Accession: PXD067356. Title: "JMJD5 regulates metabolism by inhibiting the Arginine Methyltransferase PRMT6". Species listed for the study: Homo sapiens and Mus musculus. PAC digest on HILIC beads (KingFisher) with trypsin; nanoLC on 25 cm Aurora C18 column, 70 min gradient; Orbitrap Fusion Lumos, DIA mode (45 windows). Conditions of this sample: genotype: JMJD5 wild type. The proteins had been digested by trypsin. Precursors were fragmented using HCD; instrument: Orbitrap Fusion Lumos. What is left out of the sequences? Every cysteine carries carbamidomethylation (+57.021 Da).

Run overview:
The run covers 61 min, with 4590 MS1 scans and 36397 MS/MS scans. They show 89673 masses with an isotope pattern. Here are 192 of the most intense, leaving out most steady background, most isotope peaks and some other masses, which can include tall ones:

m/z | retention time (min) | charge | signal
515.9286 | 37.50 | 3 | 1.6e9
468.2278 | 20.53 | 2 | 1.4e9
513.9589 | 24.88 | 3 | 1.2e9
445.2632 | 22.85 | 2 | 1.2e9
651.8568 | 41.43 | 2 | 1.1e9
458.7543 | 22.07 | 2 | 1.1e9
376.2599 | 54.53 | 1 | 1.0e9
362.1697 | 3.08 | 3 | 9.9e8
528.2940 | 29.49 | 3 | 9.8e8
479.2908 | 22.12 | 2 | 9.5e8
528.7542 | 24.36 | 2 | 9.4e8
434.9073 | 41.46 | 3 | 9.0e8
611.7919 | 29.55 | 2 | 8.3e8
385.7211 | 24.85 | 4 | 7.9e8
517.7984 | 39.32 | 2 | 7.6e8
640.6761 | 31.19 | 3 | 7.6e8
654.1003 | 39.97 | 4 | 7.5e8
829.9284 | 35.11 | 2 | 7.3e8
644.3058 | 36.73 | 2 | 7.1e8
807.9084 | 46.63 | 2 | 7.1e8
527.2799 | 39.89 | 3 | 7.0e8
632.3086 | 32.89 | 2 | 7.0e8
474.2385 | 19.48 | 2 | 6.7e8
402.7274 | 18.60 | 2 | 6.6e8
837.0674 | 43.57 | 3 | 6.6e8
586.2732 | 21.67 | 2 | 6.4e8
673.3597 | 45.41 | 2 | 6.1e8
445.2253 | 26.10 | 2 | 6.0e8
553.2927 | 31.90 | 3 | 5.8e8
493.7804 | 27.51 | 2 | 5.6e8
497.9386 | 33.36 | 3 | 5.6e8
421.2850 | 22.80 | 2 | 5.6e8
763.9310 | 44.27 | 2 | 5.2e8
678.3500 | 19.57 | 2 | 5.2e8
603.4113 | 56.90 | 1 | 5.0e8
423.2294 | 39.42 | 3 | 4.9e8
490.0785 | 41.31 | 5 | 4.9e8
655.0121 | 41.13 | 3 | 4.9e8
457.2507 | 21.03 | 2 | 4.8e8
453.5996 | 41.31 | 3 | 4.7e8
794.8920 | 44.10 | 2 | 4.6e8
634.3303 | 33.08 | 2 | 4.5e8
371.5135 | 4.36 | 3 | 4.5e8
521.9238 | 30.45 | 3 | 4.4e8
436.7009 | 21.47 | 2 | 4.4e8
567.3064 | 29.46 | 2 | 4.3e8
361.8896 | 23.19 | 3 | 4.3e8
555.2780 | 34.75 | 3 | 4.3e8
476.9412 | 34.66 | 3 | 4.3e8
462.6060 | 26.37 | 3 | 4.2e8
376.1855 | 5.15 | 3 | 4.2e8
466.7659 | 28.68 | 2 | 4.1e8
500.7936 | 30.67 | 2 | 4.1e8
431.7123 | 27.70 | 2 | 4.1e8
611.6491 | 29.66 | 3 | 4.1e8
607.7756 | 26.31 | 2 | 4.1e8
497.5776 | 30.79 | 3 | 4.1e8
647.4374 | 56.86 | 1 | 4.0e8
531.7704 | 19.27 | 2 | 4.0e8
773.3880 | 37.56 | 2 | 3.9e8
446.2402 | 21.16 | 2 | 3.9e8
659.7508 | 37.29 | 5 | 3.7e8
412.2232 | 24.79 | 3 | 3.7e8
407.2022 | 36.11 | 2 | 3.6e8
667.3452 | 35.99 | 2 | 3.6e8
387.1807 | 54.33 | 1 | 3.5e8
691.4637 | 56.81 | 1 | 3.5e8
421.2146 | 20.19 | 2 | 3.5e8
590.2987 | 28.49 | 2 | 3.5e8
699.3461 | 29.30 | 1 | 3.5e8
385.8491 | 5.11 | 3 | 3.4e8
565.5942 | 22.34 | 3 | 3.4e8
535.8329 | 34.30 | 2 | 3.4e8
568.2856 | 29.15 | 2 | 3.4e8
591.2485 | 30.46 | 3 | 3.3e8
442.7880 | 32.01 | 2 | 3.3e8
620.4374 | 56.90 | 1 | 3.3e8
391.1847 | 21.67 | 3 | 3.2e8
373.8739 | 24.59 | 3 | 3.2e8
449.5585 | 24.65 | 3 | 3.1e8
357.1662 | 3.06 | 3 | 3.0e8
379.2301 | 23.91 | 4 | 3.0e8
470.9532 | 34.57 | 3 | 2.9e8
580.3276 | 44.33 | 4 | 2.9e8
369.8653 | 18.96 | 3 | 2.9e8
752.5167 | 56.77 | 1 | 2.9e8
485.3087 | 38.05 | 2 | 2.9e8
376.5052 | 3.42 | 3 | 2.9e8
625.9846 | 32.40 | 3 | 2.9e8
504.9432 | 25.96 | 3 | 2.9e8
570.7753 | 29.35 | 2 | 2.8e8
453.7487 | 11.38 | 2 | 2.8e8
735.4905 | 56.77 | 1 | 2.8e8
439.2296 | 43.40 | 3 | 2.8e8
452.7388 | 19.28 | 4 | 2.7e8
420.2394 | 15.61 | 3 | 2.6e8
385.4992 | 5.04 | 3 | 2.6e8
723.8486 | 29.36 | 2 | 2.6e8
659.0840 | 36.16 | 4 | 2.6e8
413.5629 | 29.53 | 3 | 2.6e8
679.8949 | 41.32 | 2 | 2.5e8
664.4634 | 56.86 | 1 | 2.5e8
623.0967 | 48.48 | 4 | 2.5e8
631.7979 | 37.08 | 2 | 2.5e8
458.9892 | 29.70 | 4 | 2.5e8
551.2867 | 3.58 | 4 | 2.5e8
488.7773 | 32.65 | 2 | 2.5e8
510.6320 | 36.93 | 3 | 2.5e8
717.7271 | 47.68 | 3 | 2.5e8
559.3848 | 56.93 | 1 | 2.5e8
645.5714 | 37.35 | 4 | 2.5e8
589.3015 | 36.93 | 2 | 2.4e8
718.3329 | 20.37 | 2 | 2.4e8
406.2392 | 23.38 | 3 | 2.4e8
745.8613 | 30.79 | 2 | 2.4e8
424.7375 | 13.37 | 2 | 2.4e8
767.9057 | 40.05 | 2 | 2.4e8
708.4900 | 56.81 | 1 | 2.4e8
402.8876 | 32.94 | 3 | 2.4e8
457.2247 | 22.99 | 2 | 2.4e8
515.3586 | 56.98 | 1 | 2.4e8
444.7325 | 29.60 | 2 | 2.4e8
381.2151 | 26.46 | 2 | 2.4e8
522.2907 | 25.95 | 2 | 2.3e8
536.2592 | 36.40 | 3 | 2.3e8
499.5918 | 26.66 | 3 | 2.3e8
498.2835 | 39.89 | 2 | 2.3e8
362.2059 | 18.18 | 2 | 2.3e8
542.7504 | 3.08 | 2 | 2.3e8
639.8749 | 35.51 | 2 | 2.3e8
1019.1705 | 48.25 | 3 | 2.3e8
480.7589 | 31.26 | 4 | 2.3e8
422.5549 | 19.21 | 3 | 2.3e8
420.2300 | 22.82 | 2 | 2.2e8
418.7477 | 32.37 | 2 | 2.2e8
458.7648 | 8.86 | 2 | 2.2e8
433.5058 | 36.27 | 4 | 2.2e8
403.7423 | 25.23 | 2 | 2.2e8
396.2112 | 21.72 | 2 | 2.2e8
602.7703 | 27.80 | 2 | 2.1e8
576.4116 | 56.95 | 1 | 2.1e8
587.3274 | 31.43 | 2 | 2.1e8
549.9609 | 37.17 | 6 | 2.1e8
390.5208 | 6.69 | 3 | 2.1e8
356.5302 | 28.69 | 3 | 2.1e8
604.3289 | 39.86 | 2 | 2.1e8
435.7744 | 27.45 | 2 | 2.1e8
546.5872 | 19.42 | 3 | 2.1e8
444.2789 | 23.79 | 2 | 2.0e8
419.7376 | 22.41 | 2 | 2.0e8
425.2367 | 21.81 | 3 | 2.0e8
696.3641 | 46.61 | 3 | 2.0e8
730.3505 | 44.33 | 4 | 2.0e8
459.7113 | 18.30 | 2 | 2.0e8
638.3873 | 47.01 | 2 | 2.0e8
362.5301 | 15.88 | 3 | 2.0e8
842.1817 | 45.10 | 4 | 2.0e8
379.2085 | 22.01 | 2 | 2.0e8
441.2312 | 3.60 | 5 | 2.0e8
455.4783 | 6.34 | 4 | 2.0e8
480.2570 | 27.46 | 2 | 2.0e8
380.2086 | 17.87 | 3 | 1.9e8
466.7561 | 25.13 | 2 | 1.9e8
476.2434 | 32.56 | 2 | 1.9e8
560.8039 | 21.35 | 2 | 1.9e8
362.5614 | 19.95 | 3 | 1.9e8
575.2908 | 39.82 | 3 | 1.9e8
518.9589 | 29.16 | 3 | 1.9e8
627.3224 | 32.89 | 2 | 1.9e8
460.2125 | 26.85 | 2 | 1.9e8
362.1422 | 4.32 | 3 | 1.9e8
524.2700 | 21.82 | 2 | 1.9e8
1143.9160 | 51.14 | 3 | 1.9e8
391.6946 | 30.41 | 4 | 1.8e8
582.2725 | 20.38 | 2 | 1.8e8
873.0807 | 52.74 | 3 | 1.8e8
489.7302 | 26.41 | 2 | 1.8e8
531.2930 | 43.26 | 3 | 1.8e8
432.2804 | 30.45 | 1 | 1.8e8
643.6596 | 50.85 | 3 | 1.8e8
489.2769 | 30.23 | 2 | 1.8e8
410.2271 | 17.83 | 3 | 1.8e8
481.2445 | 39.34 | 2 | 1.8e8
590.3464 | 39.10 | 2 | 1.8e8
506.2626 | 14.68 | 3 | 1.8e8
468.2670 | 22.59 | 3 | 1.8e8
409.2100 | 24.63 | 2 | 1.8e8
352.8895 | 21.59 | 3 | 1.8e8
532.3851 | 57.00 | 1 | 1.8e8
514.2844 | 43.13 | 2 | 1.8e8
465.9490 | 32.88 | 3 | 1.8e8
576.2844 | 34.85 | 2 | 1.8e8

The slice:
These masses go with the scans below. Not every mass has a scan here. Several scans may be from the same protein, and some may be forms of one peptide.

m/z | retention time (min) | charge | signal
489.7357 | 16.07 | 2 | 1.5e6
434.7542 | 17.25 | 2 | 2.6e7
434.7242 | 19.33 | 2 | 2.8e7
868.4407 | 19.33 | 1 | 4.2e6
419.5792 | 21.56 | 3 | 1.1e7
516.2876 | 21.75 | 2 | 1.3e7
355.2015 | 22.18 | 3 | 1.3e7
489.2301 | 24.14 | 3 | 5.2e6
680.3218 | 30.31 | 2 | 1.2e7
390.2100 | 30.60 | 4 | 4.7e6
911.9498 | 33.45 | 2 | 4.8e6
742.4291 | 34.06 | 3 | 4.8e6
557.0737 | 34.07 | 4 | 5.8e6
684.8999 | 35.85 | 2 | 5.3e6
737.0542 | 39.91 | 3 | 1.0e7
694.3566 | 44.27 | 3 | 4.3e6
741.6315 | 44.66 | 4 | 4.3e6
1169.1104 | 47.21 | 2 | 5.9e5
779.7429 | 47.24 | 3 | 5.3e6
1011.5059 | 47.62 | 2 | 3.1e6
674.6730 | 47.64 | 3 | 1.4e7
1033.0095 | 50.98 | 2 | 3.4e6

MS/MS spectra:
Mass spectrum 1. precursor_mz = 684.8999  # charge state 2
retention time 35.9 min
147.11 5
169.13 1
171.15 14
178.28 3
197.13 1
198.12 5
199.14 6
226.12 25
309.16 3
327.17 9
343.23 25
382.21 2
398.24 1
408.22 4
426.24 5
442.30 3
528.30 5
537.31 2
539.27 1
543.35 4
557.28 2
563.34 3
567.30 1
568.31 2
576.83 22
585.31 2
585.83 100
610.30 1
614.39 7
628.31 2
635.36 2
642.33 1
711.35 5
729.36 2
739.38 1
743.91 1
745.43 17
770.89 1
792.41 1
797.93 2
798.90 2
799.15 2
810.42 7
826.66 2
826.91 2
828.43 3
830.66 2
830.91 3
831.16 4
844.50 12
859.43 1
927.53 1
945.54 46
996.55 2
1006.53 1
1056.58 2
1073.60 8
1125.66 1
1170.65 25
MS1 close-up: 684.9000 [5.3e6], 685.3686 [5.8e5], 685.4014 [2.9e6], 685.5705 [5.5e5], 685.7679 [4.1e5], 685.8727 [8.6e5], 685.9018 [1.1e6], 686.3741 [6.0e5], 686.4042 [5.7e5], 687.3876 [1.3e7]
Peak identities: y1 147.11 | y3 343.23 | y4 442.30 | y5 543.35 | y6 614.39 | y7 745.43 | y8 844.50 | y9 945.54 | y10 1073.60 | y10^2 537.31 | y11 1170.65 | y11^2 585.83 | y12^2 635.36 | b2 199.14 | y9-H2O 927.53 | y10-NH3 1056.58 | y10-H2O^2 528.30 | y11-H2O^2 576.83 | a2 171.15 | internal-VP-CO 169.13 | internal-VP 197.13 | internal-PQ-CO 198.12 | internal-PQ 226.12 | internal-PQT-H2O 309.16 | internal-PQT 327.17 | internal-VPQT 426.24 | internal-PQTVM 557.28 | internal-PQTVMA 628.31
Call: VVPQTVMATVPVK - 99%
From: Nuclear factor related to kappa-B-binding protein (NFRKB, Q6P4R8)

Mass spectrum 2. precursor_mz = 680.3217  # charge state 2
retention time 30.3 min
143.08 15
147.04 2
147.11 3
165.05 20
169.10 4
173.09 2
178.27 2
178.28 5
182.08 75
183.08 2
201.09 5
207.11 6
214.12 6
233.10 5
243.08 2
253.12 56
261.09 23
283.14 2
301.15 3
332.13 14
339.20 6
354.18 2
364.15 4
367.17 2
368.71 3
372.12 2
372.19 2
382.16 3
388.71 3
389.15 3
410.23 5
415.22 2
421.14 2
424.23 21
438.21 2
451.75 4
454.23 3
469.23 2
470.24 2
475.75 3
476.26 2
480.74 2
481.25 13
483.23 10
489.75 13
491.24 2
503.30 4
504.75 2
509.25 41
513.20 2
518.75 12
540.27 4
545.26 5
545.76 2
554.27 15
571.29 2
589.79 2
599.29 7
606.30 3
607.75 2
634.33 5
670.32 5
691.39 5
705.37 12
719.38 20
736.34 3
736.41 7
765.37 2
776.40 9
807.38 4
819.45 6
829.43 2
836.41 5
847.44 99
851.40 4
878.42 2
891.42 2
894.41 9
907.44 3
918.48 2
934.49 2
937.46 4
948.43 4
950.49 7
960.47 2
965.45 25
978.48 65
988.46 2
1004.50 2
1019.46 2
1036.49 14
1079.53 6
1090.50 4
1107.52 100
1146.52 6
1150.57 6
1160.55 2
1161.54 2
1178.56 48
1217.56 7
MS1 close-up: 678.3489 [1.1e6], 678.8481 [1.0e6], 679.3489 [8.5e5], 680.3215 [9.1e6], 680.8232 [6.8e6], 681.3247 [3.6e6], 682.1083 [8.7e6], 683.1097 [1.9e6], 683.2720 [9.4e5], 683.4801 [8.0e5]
Peak identities: y1 182.08 | y2 253.12 | y3 382.16 | y4 513.20 | y7 851.40 | y8 988.46 | y10 1146.52 | y11 1217.56 | b2 143.08 | b3 214.12 | b4 301.15 | b5 372.19 | b6 509.25 | b7 606.30 | b8 719.38 | b9 847.44 | b9^2 424.23 | b10 978.48 | b10^2 489.75 | b11 1107.52 | b11^2 554.27 | b12 1178.56 | b12^2 589.79 | y3-H2O 364.15 | b4-H2O 283.14 | b5-H2O 354.18 | b6-H2O 491.24 | b9-H2O 829.43 | b9-H2O^2 415.22 | b10-H2O 960.47 | b10-H2O^2 480.74 | b11-NH3 1090.50 | b11-H2O^2 545.26 | b11-NH3^2 545.76 | b12-H2O 1160.55 | b12-NH3 1161.54 | a6 481.25 | a8 691.39 | a9 819.45 | a10 950.49 | a11 1079.53 | a12 1150.57 | internal-EA-CO 173.09 | internal-EA-H2O 183.08 | internal-EA 201.09 | internal-ME-CO 233.10 | internal-ME-H2O 243.08 | internal-ME 261.09 | internal-MEA 332.13 | internal-PLQ 339.20 | internal-ASAH 367.17 | internal-QME 389.15 | internal-PLQM 470.24 | internal-HPLQ 476.26 | internal-PLQME 599.29 | internal-PLQMEA 670.32
Call: AAASAHPLQMEAY - 99%
From: Isoform 6 of Transcription factor 7-like 2 (TCF7L2, Q9NQB0-6) (or a close relative)

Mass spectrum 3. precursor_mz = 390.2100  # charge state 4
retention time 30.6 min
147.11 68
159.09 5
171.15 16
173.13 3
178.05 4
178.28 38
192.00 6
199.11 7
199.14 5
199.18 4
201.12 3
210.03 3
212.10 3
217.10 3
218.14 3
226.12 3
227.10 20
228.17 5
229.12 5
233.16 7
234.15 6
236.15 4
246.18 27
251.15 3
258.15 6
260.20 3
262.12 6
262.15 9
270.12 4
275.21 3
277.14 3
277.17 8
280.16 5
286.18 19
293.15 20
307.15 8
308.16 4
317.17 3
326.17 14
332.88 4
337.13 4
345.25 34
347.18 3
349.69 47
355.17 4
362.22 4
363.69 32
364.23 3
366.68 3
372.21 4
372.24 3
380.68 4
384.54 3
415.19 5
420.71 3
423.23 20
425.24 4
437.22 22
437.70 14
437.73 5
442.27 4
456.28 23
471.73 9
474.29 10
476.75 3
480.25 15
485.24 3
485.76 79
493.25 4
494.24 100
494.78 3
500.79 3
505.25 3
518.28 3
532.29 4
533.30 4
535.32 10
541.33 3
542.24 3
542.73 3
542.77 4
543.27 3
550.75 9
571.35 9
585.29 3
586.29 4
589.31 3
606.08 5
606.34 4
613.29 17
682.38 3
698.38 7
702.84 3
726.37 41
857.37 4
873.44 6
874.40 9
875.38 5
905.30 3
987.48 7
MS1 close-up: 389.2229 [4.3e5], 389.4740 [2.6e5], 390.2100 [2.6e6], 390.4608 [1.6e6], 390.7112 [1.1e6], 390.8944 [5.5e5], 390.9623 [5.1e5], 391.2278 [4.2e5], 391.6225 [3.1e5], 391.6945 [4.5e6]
Peak identities: y1 147.11 | y2 246.18 | y3 345.25 | y3^2 173.13 | y4 474.29 | y5 571.35 | y5^2 286.18 | b4 532.29 | b5 589.31 | b6 726.37 | b6^2 363.69 | b7 873.44 | b7^2 437.22 | b8 987.48 | b8^2 494.24 | b9^2 542.77 | y2-H2O 228.17 | y4-H2O 456.28 | y5-H2O^2 277.17 | y8-NH3^2 476.75 | b6-NH3^2 355.17 | b8-H2O^2 485.24 | a2 233.16 | a6 698.38 | internal-VV-CO 171.15 | internal-PE-CO 199.11 | internal-VV 199.14 | internal-EV-CO 201.12 | internal-NP 212.10 | internal-PE 227.10 | internal-EV 229.12 | internal-FN 262.12 | internal-PEV-H2O 308.16 | internal-PEV 326.17 | internal-PEVV 425.24
Call: LFRDGHFNPEVVK - 99%
From: Nuclear factor related to kappa-B-binding protein (NFRKB, Q6P4R8)

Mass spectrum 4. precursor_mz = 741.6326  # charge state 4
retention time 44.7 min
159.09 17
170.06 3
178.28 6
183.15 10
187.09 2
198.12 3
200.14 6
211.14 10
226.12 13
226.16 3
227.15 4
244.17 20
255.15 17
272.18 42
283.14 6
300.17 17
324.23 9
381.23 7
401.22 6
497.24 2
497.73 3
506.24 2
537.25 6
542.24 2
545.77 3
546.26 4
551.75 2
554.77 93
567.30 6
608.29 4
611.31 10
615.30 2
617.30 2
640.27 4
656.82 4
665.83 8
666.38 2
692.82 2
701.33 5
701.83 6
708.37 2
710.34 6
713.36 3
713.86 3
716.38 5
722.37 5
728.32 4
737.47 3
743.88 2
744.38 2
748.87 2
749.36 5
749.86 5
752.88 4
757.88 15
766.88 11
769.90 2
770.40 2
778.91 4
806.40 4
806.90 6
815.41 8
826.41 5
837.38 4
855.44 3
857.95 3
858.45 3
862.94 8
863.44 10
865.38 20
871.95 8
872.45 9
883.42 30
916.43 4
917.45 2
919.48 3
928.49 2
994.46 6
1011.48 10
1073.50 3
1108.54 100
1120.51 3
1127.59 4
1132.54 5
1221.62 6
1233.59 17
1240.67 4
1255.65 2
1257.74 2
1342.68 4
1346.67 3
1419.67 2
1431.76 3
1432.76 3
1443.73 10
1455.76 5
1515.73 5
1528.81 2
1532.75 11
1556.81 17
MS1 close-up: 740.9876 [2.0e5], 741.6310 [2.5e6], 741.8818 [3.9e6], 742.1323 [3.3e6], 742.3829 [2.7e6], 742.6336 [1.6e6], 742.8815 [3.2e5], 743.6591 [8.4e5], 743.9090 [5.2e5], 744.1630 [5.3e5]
Peak identities: y2 244.17 | y3 381.23 | y4 567.30 | y5 666.38 | y6 826.41 | y7 883.42 | y8 1011.48 | y8^2 506.24 | y9 1108.54 | y9^2 554.77 | y10 1221.62 | y10^2 611.31 | y12 1431.76 | y12^2 716.38 | b2 300.17 | b3 401.22 | b12 1419.67 | b12^2 710.34 | b13 1532.75 | b13^2 766.88 | b14^2 815.41 | b15^2 871.95 | b16^2 928.49 | y2-H2O 226.16 | y8-NH3 994.46 | y8-NH3^2 497.73 | y9-NH3^2 546.26 | b12-H2O^2 701.33 | b13-NH3 1515.73 | b13-H2O^2 757.88 | b14-H2O^2 806.40 | b14-NH3^2 806.90 | b15-H2O^2 862.94 | b15-NH3^2 863.44 | b16-H2O^2 919.48 | a2 272.18 | internal-LP-CO 183.15 | internal-PQ-CO 198.12 | internal-LP 211.14 | internal-PQ 226.12 | internal-PQG 283.14 | internal-LPI 324.23 | internal-PQGCV 542.24 | internal-PQGCVW 728.32 | immonium W 159.09 | b12-H2O^2+i 701.83 | b15^2+i 872.45 | y12+i 1432.76
Call: WLTSQTCEIRGSLPILPQGCVWHPK - 99%
From: WD repeat and coiled-coil-containing protein (WDCP, Q9H6R7)

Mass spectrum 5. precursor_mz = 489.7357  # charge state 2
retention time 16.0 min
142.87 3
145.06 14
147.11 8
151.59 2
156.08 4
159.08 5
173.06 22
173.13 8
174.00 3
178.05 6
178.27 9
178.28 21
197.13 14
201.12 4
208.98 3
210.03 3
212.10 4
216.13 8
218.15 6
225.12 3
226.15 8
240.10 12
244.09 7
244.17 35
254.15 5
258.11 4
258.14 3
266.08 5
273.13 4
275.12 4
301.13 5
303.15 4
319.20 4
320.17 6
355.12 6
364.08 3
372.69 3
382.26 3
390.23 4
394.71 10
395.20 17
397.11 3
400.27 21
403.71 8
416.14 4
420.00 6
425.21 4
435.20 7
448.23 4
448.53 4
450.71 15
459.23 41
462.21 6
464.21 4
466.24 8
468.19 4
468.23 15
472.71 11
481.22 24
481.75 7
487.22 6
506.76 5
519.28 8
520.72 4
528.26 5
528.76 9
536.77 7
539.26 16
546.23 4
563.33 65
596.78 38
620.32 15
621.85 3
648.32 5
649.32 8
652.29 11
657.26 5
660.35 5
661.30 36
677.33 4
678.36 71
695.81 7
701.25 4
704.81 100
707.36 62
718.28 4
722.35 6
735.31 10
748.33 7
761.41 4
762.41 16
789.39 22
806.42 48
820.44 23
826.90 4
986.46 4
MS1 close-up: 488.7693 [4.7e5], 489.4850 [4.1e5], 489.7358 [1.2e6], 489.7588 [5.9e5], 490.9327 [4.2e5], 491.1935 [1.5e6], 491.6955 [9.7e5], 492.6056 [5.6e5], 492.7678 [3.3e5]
Peak identities: y1 147.11 | y2 244.17 | y3 400.27 | y7 806.42 | y7^2 403.71 | b2 173.06 | b7 735.31 | y2-H2O 226.15 | y3-H2O 382.26 | y6-NH3 660.35 | y7-NH3 789.39 | y7-H2O^2 394.71 | y7-NH3^2 395.20 | b7-NH3 718.28 | a2 145.06 | parent-NH3^2 481.22
Call: GDEGYGRPK - 85%; alternatively none of these - 15%
From: Actin-binding Rho-activating protein (ABRA, Q8N0Z2)

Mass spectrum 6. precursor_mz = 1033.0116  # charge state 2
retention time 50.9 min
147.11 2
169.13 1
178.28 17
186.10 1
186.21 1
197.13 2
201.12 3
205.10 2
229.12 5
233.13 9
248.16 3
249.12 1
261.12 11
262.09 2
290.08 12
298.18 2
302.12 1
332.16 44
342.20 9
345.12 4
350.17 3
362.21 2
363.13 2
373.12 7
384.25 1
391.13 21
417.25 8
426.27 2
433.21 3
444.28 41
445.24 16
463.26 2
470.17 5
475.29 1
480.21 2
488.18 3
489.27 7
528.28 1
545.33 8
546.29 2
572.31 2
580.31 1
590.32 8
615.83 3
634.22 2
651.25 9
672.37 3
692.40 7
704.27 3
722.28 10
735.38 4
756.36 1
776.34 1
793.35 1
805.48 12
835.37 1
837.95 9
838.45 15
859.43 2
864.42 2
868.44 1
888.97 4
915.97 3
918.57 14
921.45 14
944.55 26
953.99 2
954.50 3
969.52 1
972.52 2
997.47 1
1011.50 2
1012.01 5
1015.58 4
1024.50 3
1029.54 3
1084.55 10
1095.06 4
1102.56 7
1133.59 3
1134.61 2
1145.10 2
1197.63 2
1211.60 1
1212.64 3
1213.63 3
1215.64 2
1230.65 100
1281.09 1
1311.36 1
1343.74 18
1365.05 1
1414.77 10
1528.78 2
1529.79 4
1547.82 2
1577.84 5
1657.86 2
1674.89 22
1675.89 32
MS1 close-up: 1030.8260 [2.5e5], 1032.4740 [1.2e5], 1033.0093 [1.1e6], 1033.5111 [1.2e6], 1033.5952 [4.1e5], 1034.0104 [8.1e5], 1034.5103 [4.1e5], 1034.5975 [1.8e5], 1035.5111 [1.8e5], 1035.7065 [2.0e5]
Peak identities: y1 147.11 | y4 480.21 | y6 735.38 | y7 864.42 | y8 921.45 | y10 1133.59 | y11 1230.65 | y11^2 615.83 | y12 1343.74 | y12^2 672.37 | y13 1414.77 | y14 1577.84 | y15 1674.89 | y15^2 837.95 | y17^2 953.99 | b2 290.08 | b3 391.13 | b4 488.18 | b5 651.25 | b6 722.28 | b7 835.37 | y11-H2O 1212.64 | y11-NH3 1213.63 | y15-NH3 1657.86 | b3-H2O 373.12 | b4-H2O 470.17 | b6-H2O 704.27 | a2 262.09 | a3 363.13 | parent-NH3^2 1024.50 | internal-PV-CO 169.13 | internal-PV 197.13 | internal-EV-CO 201.12 | internal-EV 229.12 | internal-PY-CO 233.13 | internal-PY 261.12 | internal-PYA 332.16 | internal-TPYA 433.21 | internal-PYAL 445.24 | y15^2+i 838.45 | y15+i 1675.89
Call: [+43.0058]-DMTPYALPVIGEVRSMDK - 85%; alternatively none of these - 15%
From: WD repeat and coiled-coil-containing protein (WDCP, Q9H6R7)

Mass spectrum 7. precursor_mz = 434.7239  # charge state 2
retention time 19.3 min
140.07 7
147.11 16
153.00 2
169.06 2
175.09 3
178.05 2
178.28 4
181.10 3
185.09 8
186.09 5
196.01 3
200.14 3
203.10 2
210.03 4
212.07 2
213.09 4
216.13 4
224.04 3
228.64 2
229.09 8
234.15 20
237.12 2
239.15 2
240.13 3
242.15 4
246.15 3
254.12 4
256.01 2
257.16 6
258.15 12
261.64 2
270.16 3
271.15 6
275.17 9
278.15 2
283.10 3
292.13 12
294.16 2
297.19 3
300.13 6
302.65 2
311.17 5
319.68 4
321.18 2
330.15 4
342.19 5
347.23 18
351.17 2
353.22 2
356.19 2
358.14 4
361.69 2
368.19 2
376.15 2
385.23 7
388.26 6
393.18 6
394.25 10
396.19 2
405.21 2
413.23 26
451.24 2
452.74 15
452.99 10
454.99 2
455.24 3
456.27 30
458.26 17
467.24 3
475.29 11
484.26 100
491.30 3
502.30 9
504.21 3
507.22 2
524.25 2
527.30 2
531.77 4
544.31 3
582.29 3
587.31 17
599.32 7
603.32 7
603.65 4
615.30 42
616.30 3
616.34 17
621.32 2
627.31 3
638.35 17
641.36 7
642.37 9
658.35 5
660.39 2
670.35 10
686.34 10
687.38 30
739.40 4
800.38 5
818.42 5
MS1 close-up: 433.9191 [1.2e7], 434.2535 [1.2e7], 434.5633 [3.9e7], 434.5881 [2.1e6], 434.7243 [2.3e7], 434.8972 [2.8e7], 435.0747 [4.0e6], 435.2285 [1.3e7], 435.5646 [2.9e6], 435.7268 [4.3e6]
Peak identities: y1 147.11 | y2 234.15 | y3 347.23 | y4 475.29 | y5 638.35 | y5^2 319.68 | y6 739.40 | y2-H2O 216.13 | y4-NH3 458.26 | y5-NH3 621.32 | y5-NH3^2 311.17 | y6-NH3^2 361.69 | b2-H2O 213.09 | b3-H2O 376.15 | b4-H2O 504.21 | a2 203.10
Call: ETYQLSK - 99%
From: WD repeat and coiled-coil-containing protein (WDCP, Q9H6R7)
Looks chimeric with: NRAAAMANNLQK [z=3] - b2 271.15 | y2 275.17 | b3 342.19 | y3 388.26 | b4 413.23 | b5 484.26 | y4 502.30 | b6 615.30 | y5 616.34 | b7 686.34 | y6 687.38 | b8 800.38 | y7 818.42

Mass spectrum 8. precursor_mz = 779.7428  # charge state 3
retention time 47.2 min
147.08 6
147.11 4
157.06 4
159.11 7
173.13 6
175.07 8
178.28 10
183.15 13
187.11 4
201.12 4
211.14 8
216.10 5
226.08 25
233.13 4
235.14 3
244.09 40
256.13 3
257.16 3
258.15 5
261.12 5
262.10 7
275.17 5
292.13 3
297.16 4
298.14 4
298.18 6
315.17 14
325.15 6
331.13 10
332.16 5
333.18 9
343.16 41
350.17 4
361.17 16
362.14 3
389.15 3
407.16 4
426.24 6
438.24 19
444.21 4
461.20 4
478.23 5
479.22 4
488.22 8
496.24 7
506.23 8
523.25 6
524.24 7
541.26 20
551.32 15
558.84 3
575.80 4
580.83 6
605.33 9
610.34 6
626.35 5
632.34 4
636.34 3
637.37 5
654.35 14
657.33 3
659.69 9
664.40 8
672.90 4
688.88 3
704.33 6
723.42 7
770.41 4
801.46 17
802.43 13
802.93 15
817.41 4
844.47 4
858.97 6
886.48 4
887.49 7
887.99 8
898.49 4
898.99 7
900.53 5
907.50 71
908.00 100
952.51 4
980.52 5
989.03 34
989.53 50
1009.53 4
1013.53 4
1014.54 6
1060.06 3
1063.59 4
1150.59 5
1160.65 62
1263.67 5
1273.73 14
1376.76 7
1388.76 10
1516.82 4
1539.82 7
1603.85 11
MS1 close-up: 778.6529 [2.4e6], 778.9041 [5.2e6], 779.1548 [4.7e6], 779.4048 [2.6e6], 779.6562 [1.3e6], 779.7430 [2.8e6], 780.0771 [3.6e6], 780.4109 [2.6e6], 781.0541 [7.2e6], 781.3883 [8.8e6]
Peak identities: y1 147.11 | y2 275.17 | y3 438.24 | y4 551.32 | y5 664.40 | y6 801.46 | y7 900.53 | y8 1063.59 | y9 1160.65 | y9^2 580.83 | y10 1273.73 | y10^2 637.37 | y11 1388.76 | y12 1516.82 | y13 1603.85 | y13^2 802.43 | y14^2 858.97 | y15^2 907.50 | y16^2 989.03 | b2 175.07 | b3 262.10 | b4 361.17 | b5 524.24 | y2-H2O 257.16 | y2-NH3 258.15 | y15-H2O^2 898.49 | y15-NH3^2 898.99 | y16-NH3^2 980.52 | b2-H2O 157.06 | b3-H2O 244.09 | b4-H2O 343.16 | b5-H2O 506.23 | a2 147.08 | a4 333.18 | a5 496.24 | internal-SV-CO 159.11 | internal-LS-CO 173.13 | internal-PL-CO 183.15 | internal-SV 187.11 | internal-LS 201.12 | internal-PL 211.14 | internal-SQ 216.10 | internal-YP-CO 233.13 | internal-YP 261.12 | internal-YQ 292.13 | internal-PLS 298.18 | internal-SQD 331.13 | internal-SVY-H2O 332.16 | internal-SVY 350.17 | internal-PLSQ 426.24 | internal-LSQD 444.21 | internal-PLSQD 541.26 | internal-PYVHI 610.34 | internal-PLSQDL 654.35 | internal-PYVHII 723.42 | y13^2+i 802.93 | y15^2+i 908.00 | y16^2+i 989.53
Call: SSSVYPLSQDLPYVHIIYQK - 99%
From: WD repeat and coiled-coil-containing protein (WDCP, Q9H6R7)

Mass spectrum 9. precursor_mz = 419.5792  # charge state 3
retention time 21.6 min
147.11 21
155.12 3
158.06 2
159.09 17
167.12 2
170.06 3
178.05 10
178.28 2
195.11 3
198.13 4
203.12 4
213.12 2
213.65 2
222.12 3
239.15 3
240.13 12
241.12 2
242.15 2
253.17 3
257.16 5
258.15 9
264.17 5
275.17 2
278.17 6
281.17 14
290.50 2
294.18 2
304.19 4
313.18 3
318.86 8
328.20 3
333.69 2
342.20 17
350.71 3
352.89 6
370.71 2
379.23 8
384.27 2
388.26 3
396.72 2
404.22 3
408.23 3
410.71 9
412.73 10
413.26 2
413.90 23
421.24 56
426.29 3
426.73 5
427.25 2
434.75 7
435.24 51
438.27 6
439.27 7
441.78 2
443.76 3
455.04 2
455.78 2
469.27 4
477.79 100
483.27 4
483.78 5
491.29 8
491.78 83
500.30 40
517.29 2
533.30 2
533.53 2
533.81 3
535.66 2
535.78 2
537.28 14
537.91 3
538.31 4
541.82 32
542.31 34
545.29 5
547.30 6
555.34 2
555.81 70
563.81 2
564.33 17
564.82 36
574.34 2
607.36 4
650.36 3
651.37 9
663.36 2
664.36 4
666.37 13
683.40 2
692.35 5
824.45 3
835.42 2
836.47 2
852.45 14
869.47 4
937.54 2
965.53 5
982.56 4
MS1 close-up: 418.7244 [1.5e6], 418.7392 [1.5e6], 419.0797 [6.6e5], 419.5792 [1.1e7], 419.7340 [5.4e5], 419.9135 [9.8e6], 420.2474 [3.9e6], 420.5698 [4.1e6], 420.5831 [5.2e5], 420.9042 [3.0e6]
Peak identities: y1 147.11 | y2 275.17 | y3 388.26 | y4 574.34 | b3 426.29 | b3^2 213.65 | b4 555.34 | b4^2 278.17 | b5 683.40 | b5^2 342.20 | b6 869.47 | b6^2 435.24 | b7 982.56 | b7^2 491.78 | b8^2 555.81 | y2-H2O 257.16 | y2-NH3 258.15 | y8-NH3^2 563.81 | b2-NH3 253.17 | b4-NH3 538.31 | b5-NH3 666.37 | b5-NH3^2 333.69 | b6-NH3 852.45 | b6-NH3^2 426.73 | b7-NH3 965.53 | b7-NH3^2 483.27 | b8-NH3^2 547.30 | parent-NH3^3 413.90 | immonium W 159.09
Call: LRREQWLQK - 99%
From: Ribosome biogenesis protein SLX9 homolog (SLX9, Q9NSI2)

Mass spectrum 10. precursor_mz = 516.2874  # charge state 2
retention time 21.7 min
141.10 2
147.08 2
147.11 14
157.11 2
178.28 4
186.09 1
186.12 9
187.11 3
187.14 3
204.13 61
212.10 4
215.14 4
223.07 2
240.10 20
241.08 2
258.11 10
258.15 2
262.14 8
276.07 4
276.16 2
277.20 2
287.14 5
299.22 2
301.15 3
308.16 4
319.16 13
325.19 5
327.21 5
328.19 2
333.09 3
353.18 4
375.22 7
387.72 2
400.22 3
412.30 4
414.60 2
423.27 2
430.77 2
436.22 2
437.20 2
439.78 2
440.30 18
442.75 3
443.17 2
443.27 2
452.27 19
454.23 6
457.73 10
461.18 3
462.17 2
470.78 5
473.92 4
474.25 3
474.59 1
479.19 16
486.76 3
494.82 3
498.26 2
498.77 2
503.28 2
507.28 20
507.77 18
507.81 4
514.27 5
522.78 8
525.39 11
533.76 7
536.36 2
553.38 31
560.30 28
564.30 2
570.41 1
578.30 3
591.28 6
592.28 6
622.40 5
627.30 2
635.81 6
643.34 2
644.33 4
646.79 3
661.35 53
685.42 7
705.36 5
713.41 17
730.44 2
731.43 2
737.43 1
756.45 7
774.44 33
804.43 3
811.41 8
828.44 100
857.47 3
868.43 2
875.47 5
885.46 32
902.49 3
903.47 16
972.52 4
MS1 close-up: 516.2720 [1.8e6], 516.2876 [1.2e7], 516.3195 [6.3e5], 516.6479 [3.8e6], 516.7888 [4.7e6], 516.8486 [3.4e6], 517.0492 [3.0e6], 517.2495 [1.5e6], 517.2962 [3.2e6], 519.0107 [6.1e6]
Peak identities: y1 147.11 | y2 204.13 | y3 319.16 | y4 479.19 | y4^2 240.10 | y5 592.28 | y6 705.36 | y6^2 353.18 | y7 804.43 | y8 875.47 | b3 327.21 | b4 440.30 | b5 553.38 | b5^2 277.20 | b6 713.41 | b7 828.44 | b8 885.46 | y2-H2O 186.12 | y2-NH3 187.11 | y3-H2O 301.15 | y4-H2O 461.18 | y4-NH3 462.17 | b4-NH3 423.27 | b5-NH3 536.36 | b7-NH3 811.41 | b8-NH3 868.43 | a3 299.22 | a4 412.30 | a5 525.39 | a6 685.42 | a8 857.47 | parent-H2O^2 507.28 | parent-NH3^2 507.77 | internal-CD 276.07 | internal-CDG 333.09
Call: RAVLLCDGK - 99%
From: WD repeat and coiled-coil-containing protein (WDCP, Q9H6R7)

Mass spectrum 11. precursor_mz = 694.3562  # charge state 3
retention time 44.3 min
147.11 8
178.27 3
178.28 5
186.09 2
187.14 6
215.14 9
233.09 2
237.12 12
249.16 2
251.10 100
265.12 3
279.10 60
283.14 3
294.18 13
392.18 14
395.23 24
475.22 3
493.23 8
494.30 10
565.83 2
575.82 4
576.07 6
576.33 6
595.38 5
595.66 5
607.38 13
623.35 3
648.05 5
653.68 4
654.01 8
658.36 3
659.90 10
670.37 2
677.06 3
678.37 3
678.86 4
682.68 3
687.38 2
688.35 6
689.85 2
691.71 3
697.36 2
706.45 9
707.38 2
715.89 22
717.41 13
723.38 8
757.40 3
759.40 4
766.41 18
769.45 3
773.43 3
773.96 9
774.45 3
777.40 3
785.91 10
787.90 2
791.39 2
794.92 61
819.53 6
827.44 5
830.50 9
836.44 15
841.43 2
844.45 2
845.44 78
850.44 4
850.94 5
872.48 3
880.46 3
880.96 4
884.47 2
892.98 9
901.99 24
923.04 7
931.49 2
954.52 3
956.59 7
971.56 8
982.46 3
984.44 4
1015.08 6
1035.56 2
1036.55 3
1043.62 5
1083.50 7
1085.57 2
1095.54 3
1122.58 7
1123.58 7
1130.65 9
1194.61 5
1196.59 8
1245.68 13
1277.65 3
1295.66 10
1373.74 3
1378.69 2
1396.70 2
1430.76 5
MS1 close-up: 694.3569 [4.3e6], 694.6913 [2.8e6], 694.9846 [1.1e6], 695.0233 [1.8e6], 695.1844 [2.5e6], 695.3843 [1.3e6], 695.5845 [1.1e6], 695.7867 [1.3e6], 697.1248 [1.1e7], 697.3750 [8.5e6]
Peak identities: y1 147.11 | y2 294.18 | y3 395.23 | y4 494.30 | y5 607.38 | y6 706.45 | y7 819.53 | y8 956.59 | y9 1043.62 | y10 1130.65 | y10^2 565.83 | y11 1245.68 | y11^2 623.35 | y12 1373.74 | y12^2 687.38 | y13 1430.76 | y13^2 715.89 | y14^2 766.41 | y15^2 794.92 | y16^2 845.44 | y17^2 901.99 | b2 279.10 | b3 392.18 | b4 493.23 | y12-H2O^2 678.37 | y12-NH3^2 678.86 | y13-NH3^2 707.38 | y14-H2O^2 757.40 | y15-H2O^2 785.91 | y16-H2O^2 836.44 | y17-H2O^2 892.98 | b4-H2O 475.22 | a2 251.10 | parent-H2O^3 688.35 | internal-GQ 186.09 | internal-LT-CO 187.14 | internal-LT 215.14
Call: DYLTGTGQDSSHLVLVTFK - 99%
From: WD repeat and coiled-coil-containing protein (WDCP, Q9H6R7)
Looks chimeric with: TYSYLTPDLWK [z=2] - b2 265.12 | y5 658.36 | y6 759.40 | y7 872.48 | y8 1035.56 | y9 1122.58

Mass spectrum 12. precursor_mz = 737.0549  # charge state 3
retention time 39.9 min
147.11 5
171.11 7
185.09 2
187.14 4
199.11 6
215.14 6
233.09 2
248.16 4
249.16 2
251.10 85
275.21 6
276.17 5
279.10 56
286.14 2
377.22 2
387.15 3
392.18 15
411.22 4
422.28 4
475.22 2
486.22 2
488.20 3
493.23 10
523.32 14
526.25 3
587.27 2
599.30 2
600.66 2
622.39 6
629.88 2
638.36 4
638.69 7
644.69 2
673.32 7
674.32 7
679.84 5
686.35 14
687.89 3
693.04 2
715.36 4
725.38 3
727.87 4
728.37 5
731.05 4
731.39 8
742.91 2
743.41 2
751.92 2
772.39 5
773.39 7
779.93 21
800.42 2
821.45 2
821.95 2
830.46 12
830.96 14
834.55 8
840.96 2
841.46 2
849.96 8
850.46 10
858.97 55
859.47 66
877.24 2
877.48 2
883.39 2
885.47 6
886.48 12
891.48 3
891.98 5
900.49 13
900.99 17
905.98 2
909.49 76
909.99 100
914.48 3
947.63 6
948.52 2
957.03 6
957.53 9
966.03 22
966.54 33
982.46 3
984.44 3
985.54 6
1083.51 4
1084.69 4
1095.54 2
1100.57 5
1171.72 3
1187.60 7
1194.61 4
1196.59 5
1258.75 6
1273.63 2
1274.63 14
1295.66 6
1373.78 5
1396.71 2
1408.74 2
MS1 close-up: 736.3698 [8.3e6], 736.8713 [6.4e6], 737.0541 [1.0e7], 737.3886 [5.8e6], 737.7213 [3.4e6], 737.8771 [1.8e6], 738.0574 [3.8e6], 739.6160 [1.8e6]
Compared with scan 11, this peptide measures about 128.10 Da heavier. The peaks in common include scan 11's b2, b3, b4 and y1. Moved by the same mass: that scan's y2 to 422.28 (y3 here), y3 to 523.32 (y4 here), y4 to 622.39 (y5 here), y6 to 834.55 (y7 here), y7 to 947.63 (y8 here).
Peak identities: y1 147.11 | y2 275.21 | y3 422.28 | y4 523.32 | y5 622.39 | y7 834.55 | y8 947.63 | y9 1084.69 | y10 1171.72 | y11 1258.75 | y11^2 629.88 | y12 1373.78 | y14^2 779.93 | y15^2 830.46 | y16^2 858.97 | y17^2 909.49 | y18^2 966.03 | b2 279.10 | b3 392.18 | b4 493.23 | y13-NH3^2 742.91 | y15-H2O^2 821.45 | y16-H2O^2 849.96 | y16-NH3^2 850.46 | y17-H2O^2 900.49 | y17-NH3^2 900.99 | y18-H2O^2 957.03 | y18-NH3^2 957.53 | b4-H2O 475.22 | a2 251.10 | parent-H2O^3 731.05 | parent-NH3^3 731.39 | internal-LT-CO 187.14 | internal-LT 215.14 | internal-FK 276.17 | internal-TFK 377.22 | y13-NH3^2+i 743.41 | y15-H2O^2+i 821.95 | y15^2+i 830.96 | y16^2+i 859.47 | y17^2+i 909.99 | y18^2+i 966.54
Call: DYLTGTGQDSSHLVLVTFKK - 99%
From: WD repeat and coiled-coil-containing protein (WDCP, Q9H6R7)
Looks chimeric with: TPSSDVLVFDYTK [z=2] - b2 199.11 | y2 248.16 | b3 286.14 | y3 411.22 | b5 488.20 | y4 526.25 | b6 587.27 | y5 673.32 | y6 772.39 | y7 885.47 | y11 1273.63

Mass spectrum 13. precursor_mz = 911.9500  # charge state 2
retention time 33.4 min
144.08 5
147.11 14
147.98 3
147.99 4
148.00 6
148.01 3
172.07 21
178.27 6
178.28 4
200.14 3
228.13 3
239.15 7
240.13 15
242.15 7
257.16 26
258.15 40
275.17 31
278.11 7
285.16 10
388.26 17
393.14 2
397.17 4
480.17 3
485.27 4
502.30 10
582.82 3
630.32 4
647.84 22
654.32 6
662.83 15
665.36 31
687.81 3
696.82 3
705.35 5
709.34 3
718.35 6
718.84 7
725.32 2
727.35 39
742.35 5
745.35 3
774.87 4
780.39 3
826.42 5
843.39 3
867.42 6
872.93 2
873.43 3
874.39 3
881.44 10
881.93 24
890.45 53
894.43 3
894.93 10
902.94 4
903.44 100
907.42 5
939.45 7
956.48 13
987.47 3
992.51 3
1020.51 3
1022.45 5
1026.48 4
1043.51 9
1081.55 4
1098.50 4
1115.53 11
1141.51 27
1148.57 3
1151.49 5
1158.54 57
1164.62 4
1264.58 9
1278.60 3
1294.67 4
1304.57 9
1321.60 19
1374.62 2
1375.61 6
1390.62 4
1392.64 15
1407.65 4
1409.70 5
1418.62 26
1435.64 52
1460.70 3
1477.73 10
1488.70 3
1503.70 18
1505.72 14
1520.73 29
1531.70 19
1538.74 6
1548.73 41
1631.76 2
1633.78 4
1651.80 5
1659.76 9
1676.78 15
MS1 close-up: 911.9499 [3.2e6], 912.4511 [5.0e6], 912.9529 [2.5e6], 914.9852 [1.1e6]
Peak identities: y1 147.11 | y2 275.17 | y3 388.26 | y4 502.30 | y5 665.36 | y6 780.39 | y7 867.42 | y9 1081.55 | y11 1294.67 | y11^2 647.84 | y12 1409.70 | y12^2 705.35 | y13 1538.74 | y14^2 826.42 | b1 172.07 | b2 285.16 | b6 742.35 | b7 843.39 | b8 956.48 | b9 1043.51 | b10 1158.54 | b11 1321.60 | b12 1435.64 | b13 1548.73 | b13^2 774.87 | b14 1676.78 | y2-NH3 258.15 | y4-NH3 485.27 | y13-H2O 1520.73 | b3-NH3 397.17 | b6-NH3 725.32 | b8-NH3 939.45 | b9-NH3 1026.48 | b10-NH3 1141.51 | b11-NH3 1304.57 | b12-NH3 1418.62 | b13-NH3 1531.70 | b14-NH3 1659.76 | a1 144.08 | a2 257.16 | a12 1407.65 | parent-H2O^2 902.94 | parent-NH3^2 903.44 | internal-NI-CO 200.14 | internal-NI 228.13 | internal-IQ 242.15 | internal-YN 278.11 | internal-DYN 393.14 | internal-SDYN 480.17
Call: [+43.0058]-QLEDGRTLSDYNIQK - 80%; alternatively none of these - 20%
From: Ubiquitin-ribosomal protein eL40 fusion protein (UBA52, P62987) (or a close relative), if the peptide is right

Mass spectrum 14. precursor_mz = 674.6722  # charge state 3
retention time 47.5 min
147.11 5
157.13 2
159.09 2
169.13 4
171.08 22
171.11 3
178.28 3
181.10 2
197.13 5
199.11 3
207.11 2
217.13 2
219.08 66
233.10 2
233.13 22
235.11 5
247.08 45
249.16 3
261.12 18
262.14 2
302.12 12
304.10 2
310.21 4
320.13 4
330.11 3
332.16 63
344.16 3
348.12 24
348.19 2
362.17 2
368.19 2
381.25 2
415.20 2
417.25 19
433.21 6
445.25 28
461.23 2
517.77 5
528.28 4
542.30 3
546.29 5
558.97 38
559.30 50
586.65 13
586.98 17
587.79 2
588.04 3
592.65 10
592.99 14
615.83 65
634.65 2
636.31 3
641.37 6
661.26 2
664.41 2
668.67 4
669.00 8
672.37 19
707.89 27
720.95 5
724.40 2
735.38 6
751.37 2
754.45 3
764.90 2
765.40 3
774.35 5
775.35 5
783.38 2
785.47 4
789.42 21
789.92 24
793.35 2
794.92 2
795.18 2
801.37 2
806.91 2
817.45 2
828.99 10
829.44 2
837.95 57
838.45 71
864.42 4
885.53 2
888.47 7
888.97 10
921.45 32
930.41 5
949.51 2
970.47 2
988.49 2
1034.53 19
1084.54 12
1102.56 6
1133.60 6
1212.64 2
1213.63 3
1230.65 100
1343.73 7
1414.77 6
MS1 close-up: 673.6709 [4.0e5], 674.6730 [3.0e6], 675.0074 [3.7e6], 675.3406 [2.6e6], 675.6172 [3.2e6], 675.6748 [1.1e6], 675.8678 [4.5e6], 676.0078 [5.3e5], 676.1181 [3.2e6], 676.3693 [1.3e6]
Compared with scan 6, the neutral mass is about 43.01 Da lighter. Shared peaks include scan 6's y8, y10, y11, y11^2, y12, y12^2, y13 and y15^2. Moved by the same mass: scan 6's b3 to 348.12.
Peak identities: y1 147.11 | y2 262.14 | y5 636.31 | y6 735.38 | y6^2 368.19 | y7 864.42 | y8 921.45 | y8^2 461.23 | y9 1034.53 | y9^2 517.77 | y10 1133.60 | y11 1230.65 | y11^2 615.83 | y12 1343.73 | y12^2 672.37 | y13 1414.77 | y13^2 707.89 | y14^2 789.42 | y15^2 837.95 | y15^3 558.97 | y16^2 888.47 | y16^3 592.65 | b2 247.08 | b3 348.12 | b9 988.49 | y11-H2O 1212.64 | y11-NH3 1213.63 | b3-H2O 330.11 | b6-H2O 661.26 | b7-H2O 774.35 | b9-H2O 970.47 | b15-NH3^2 806.91 | a2 219.08 | a3 320.13 | parent-H2O^3 668.67 | parent-NH3^3 669.00 | internal-PV-CO 169.13 | internal-IG 171.11 | internal-TP-H2O 181.10 | internal-PV 197.13 | internal-TP 199.11 | internal-YA-CO 207.11 | internal-MT 233.10 | internal-PY-CO 233.13 | internal-YA 235.11 | internal-PY 261.12 | internal-LPV 310.21 | internal-PYA 332.16 | internal-TPY-H2O 344.16 | internal-YAL 348.19 | internal-TPY 362.17 | internal-ALPV 381.25 | internal-TPYA 433.21 | internal-PYAL 445.25 | internal-PYALP 542.30 | internal-PYALPV 641.37 | y15^3+i 559.30 | y16^3+i 592.99 | y14^2+i 789.92 | y15^2+i 838.45 | y16^2+i 888.97
Call: DMTPYALPVIGEVRSMDK - 99%
From: WD repeat and coiled-coil-containing protein (WDCP, Q9H6R7)

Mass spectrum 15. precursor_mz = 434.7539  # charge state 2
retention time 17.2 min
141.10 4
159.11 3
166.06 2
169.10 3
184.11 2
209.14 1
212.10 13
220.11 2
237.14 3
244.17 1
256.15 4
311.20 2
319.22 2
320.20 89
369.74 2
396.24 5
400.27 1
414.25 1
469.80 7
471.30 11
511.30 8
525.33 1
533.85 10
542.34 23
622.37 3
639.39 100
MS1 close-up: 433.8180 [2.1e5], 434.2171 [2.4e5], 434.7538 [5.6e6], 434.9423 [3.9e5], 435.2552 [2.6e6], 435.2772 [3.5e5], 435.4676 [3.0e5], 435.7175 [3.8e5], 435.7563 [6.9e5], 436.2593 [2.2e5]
Peak identities: y4 471.30 | y5 542.34 | y6 639.39 | y6^2 320.20 | y6-NH3 622.37 | b3-H2O 212.10 | internal-PA-CO 141.10 | internal-PA 169.10 | internal-AGPR[+14.0157] 396.24
Call: AASPAGPR[+14.0157]K - 80%; alternatively none of these - 20%
From: CRACD-like protein (CRACDL, Q6NV74), if the peptide is right

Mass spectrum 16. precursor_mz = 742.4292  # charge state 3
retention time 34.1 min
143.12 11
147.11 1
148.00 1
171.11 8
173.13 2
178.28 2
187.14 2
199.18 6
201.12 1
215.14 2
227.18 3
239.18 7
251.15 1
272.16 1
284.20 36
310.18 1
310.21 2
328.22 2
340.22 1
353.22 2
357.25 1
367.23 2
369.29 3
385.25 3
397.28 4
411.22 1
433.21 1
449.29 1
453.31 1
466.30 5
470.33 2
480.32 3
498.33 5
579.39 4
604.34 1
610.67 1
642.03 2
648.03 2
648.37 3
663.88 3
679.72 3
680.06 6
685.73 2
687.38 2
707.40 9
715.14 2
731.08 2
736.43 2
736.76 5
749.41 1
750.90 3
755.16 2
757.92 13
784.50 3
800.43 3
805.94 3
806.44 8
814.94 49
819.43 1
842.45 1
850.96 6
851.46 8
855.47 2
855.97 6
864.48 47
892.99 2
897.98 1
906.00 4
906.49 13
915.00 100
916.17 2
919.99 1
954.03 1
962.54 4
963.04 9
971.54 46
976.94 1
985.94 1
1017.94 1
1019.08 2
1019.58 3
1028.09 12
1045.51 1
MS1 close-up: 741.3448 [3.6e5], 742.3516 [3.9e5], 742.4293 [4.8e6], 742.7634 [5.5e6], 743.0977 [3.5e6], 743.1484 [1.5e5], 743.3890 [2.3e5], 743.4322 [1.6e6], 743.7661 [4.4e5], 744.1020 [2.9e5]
Peak identities: y1 147.11 | y3^2 187.14 | y7 784.50 | y12^2 663.88 | y13^2 707.40 | y14^2 757.92 | y15^2 814.94 | y16^2 864.48 | y17^2 915.00 | y18^2 971.54 | y18^3 648.03 | y19^2 1028.09 | y19^3 685.73 | b2 171.11 | b3 284.20 | b4 397.28 | b5 498.33 | y14-NH3^2 749.41 | y15-H2O^2 805.94 | y15-NH3^2 806.44 | y16-H2O^2 855.47 | y16-NH3^2 855.97 | y17-H2O^2 906.00 | y17-NH3^2 906.49 | y18-H2O^2 962.54 | y18-NH3^2 963.04 | y19-H2O^2 1019.08 | y19-NH3^2 1019.58 | b5-H2O 480.32 | b6-H2O 579.39 | a2 143.12 | a4 369.29 | a5 470.33 | parent-H2O^3 736.43 | parent-NH3^3 736.76 | internal-TV-CO 173.13 | internal-LL-CO 199.18 | internal-TV 201.12 | internal-LT 215.14 | internal-LL 227.18 | internal-LLT-H2O 310.21 | internal-LLT 328.22 | y18^3+i 648.37
Call: GLLLTVNTSSQNGRPGRTLIK - 99%
From: WD repeat and coiled-coil-containing protein (WDCP, Q9H6R7)

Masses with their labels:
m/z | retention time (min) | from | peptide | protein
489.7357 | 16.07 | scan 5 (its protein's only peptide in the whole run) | GDEGYGRPK | ABRA (rests on one peptide)
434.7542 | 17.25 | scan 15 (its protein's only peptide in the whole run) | AASPAGPR[+14.0157]K (uncertain) | CRACDL, if the peptide is right (rests on one peptide)
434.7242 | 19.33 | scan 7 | ETYQLSK | WDCP
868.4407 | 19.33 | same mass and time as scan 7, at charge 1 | ETYQLSK | WDCP
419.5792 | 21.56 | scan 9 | LRREQWLQK | SLX9
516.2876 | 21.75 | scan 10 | RAVLLCDGK | WDCP
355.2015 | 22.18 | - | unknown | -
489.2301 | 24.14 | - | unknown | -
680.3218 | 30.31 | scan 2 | AAASAHPLQMEAY | TCF7L2 (or a close relative)
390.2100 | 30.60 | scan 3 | LFRDGHFNPEVVK | NFRKB
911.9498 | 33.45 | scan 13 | [+43.0058]-QLEDGRTLSDYNIQK (uncertain) | UBA52 (or a close relative), if the peptide is right
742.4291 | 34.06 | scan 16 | GLLLTVNTSSQNGRPGRTLIK | WDCP
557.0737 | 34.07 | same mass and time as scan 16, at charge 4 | GLLLTVNTSSQNGRPGRTLIK | WDCP
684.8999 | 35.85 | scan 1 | VVPQTVMATVPVK | NFRKB
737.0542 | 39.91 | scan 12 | DYLTGTGQDSSHLVLVTFKK | WDCP
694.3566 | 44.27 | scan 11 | DYLTGTGQDSSHLVLVTFK | WDCP
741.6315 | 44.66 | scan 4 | WLTSQTCEIRGSLPILPQGCVWHPK | WDCP
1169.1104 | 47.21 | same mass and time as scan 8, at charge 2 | SSSVYPLSQDLPYVHIIYQK | WDCP
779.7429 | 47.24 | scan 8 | SSSVYPLSQDLPYVHIIYQK | WDCP
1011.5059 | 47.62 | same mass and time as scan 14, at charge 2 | DMTPYALPVIGEVRSMDK | WDCP
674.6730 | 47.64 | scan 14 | DMTPYALPVIGEVRSMDK | WDCP
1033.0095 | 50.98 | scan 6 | [+43.0058]-DMTPYALPVIGEVRSMDK | WDCP

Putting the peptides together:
- Scans 1 and 3: 2 peptides of Nuclear factor related to kappa-B-binding protein (NFRKB, Q6P4R8). These scans cover residues 110-122 and 847-859 of its 1299 residues.
- Scans 4, 6, 7, 8, 10, 11, 12, 14 and 16: 8 peptides of WD repeat and coiled-coil-containing protein (WDCP, Q9H6R7). These scans cover residues 100-124, 245-262, 307-326, 477-497, 553-559, 588-607 and 618-626 of its 721 residues.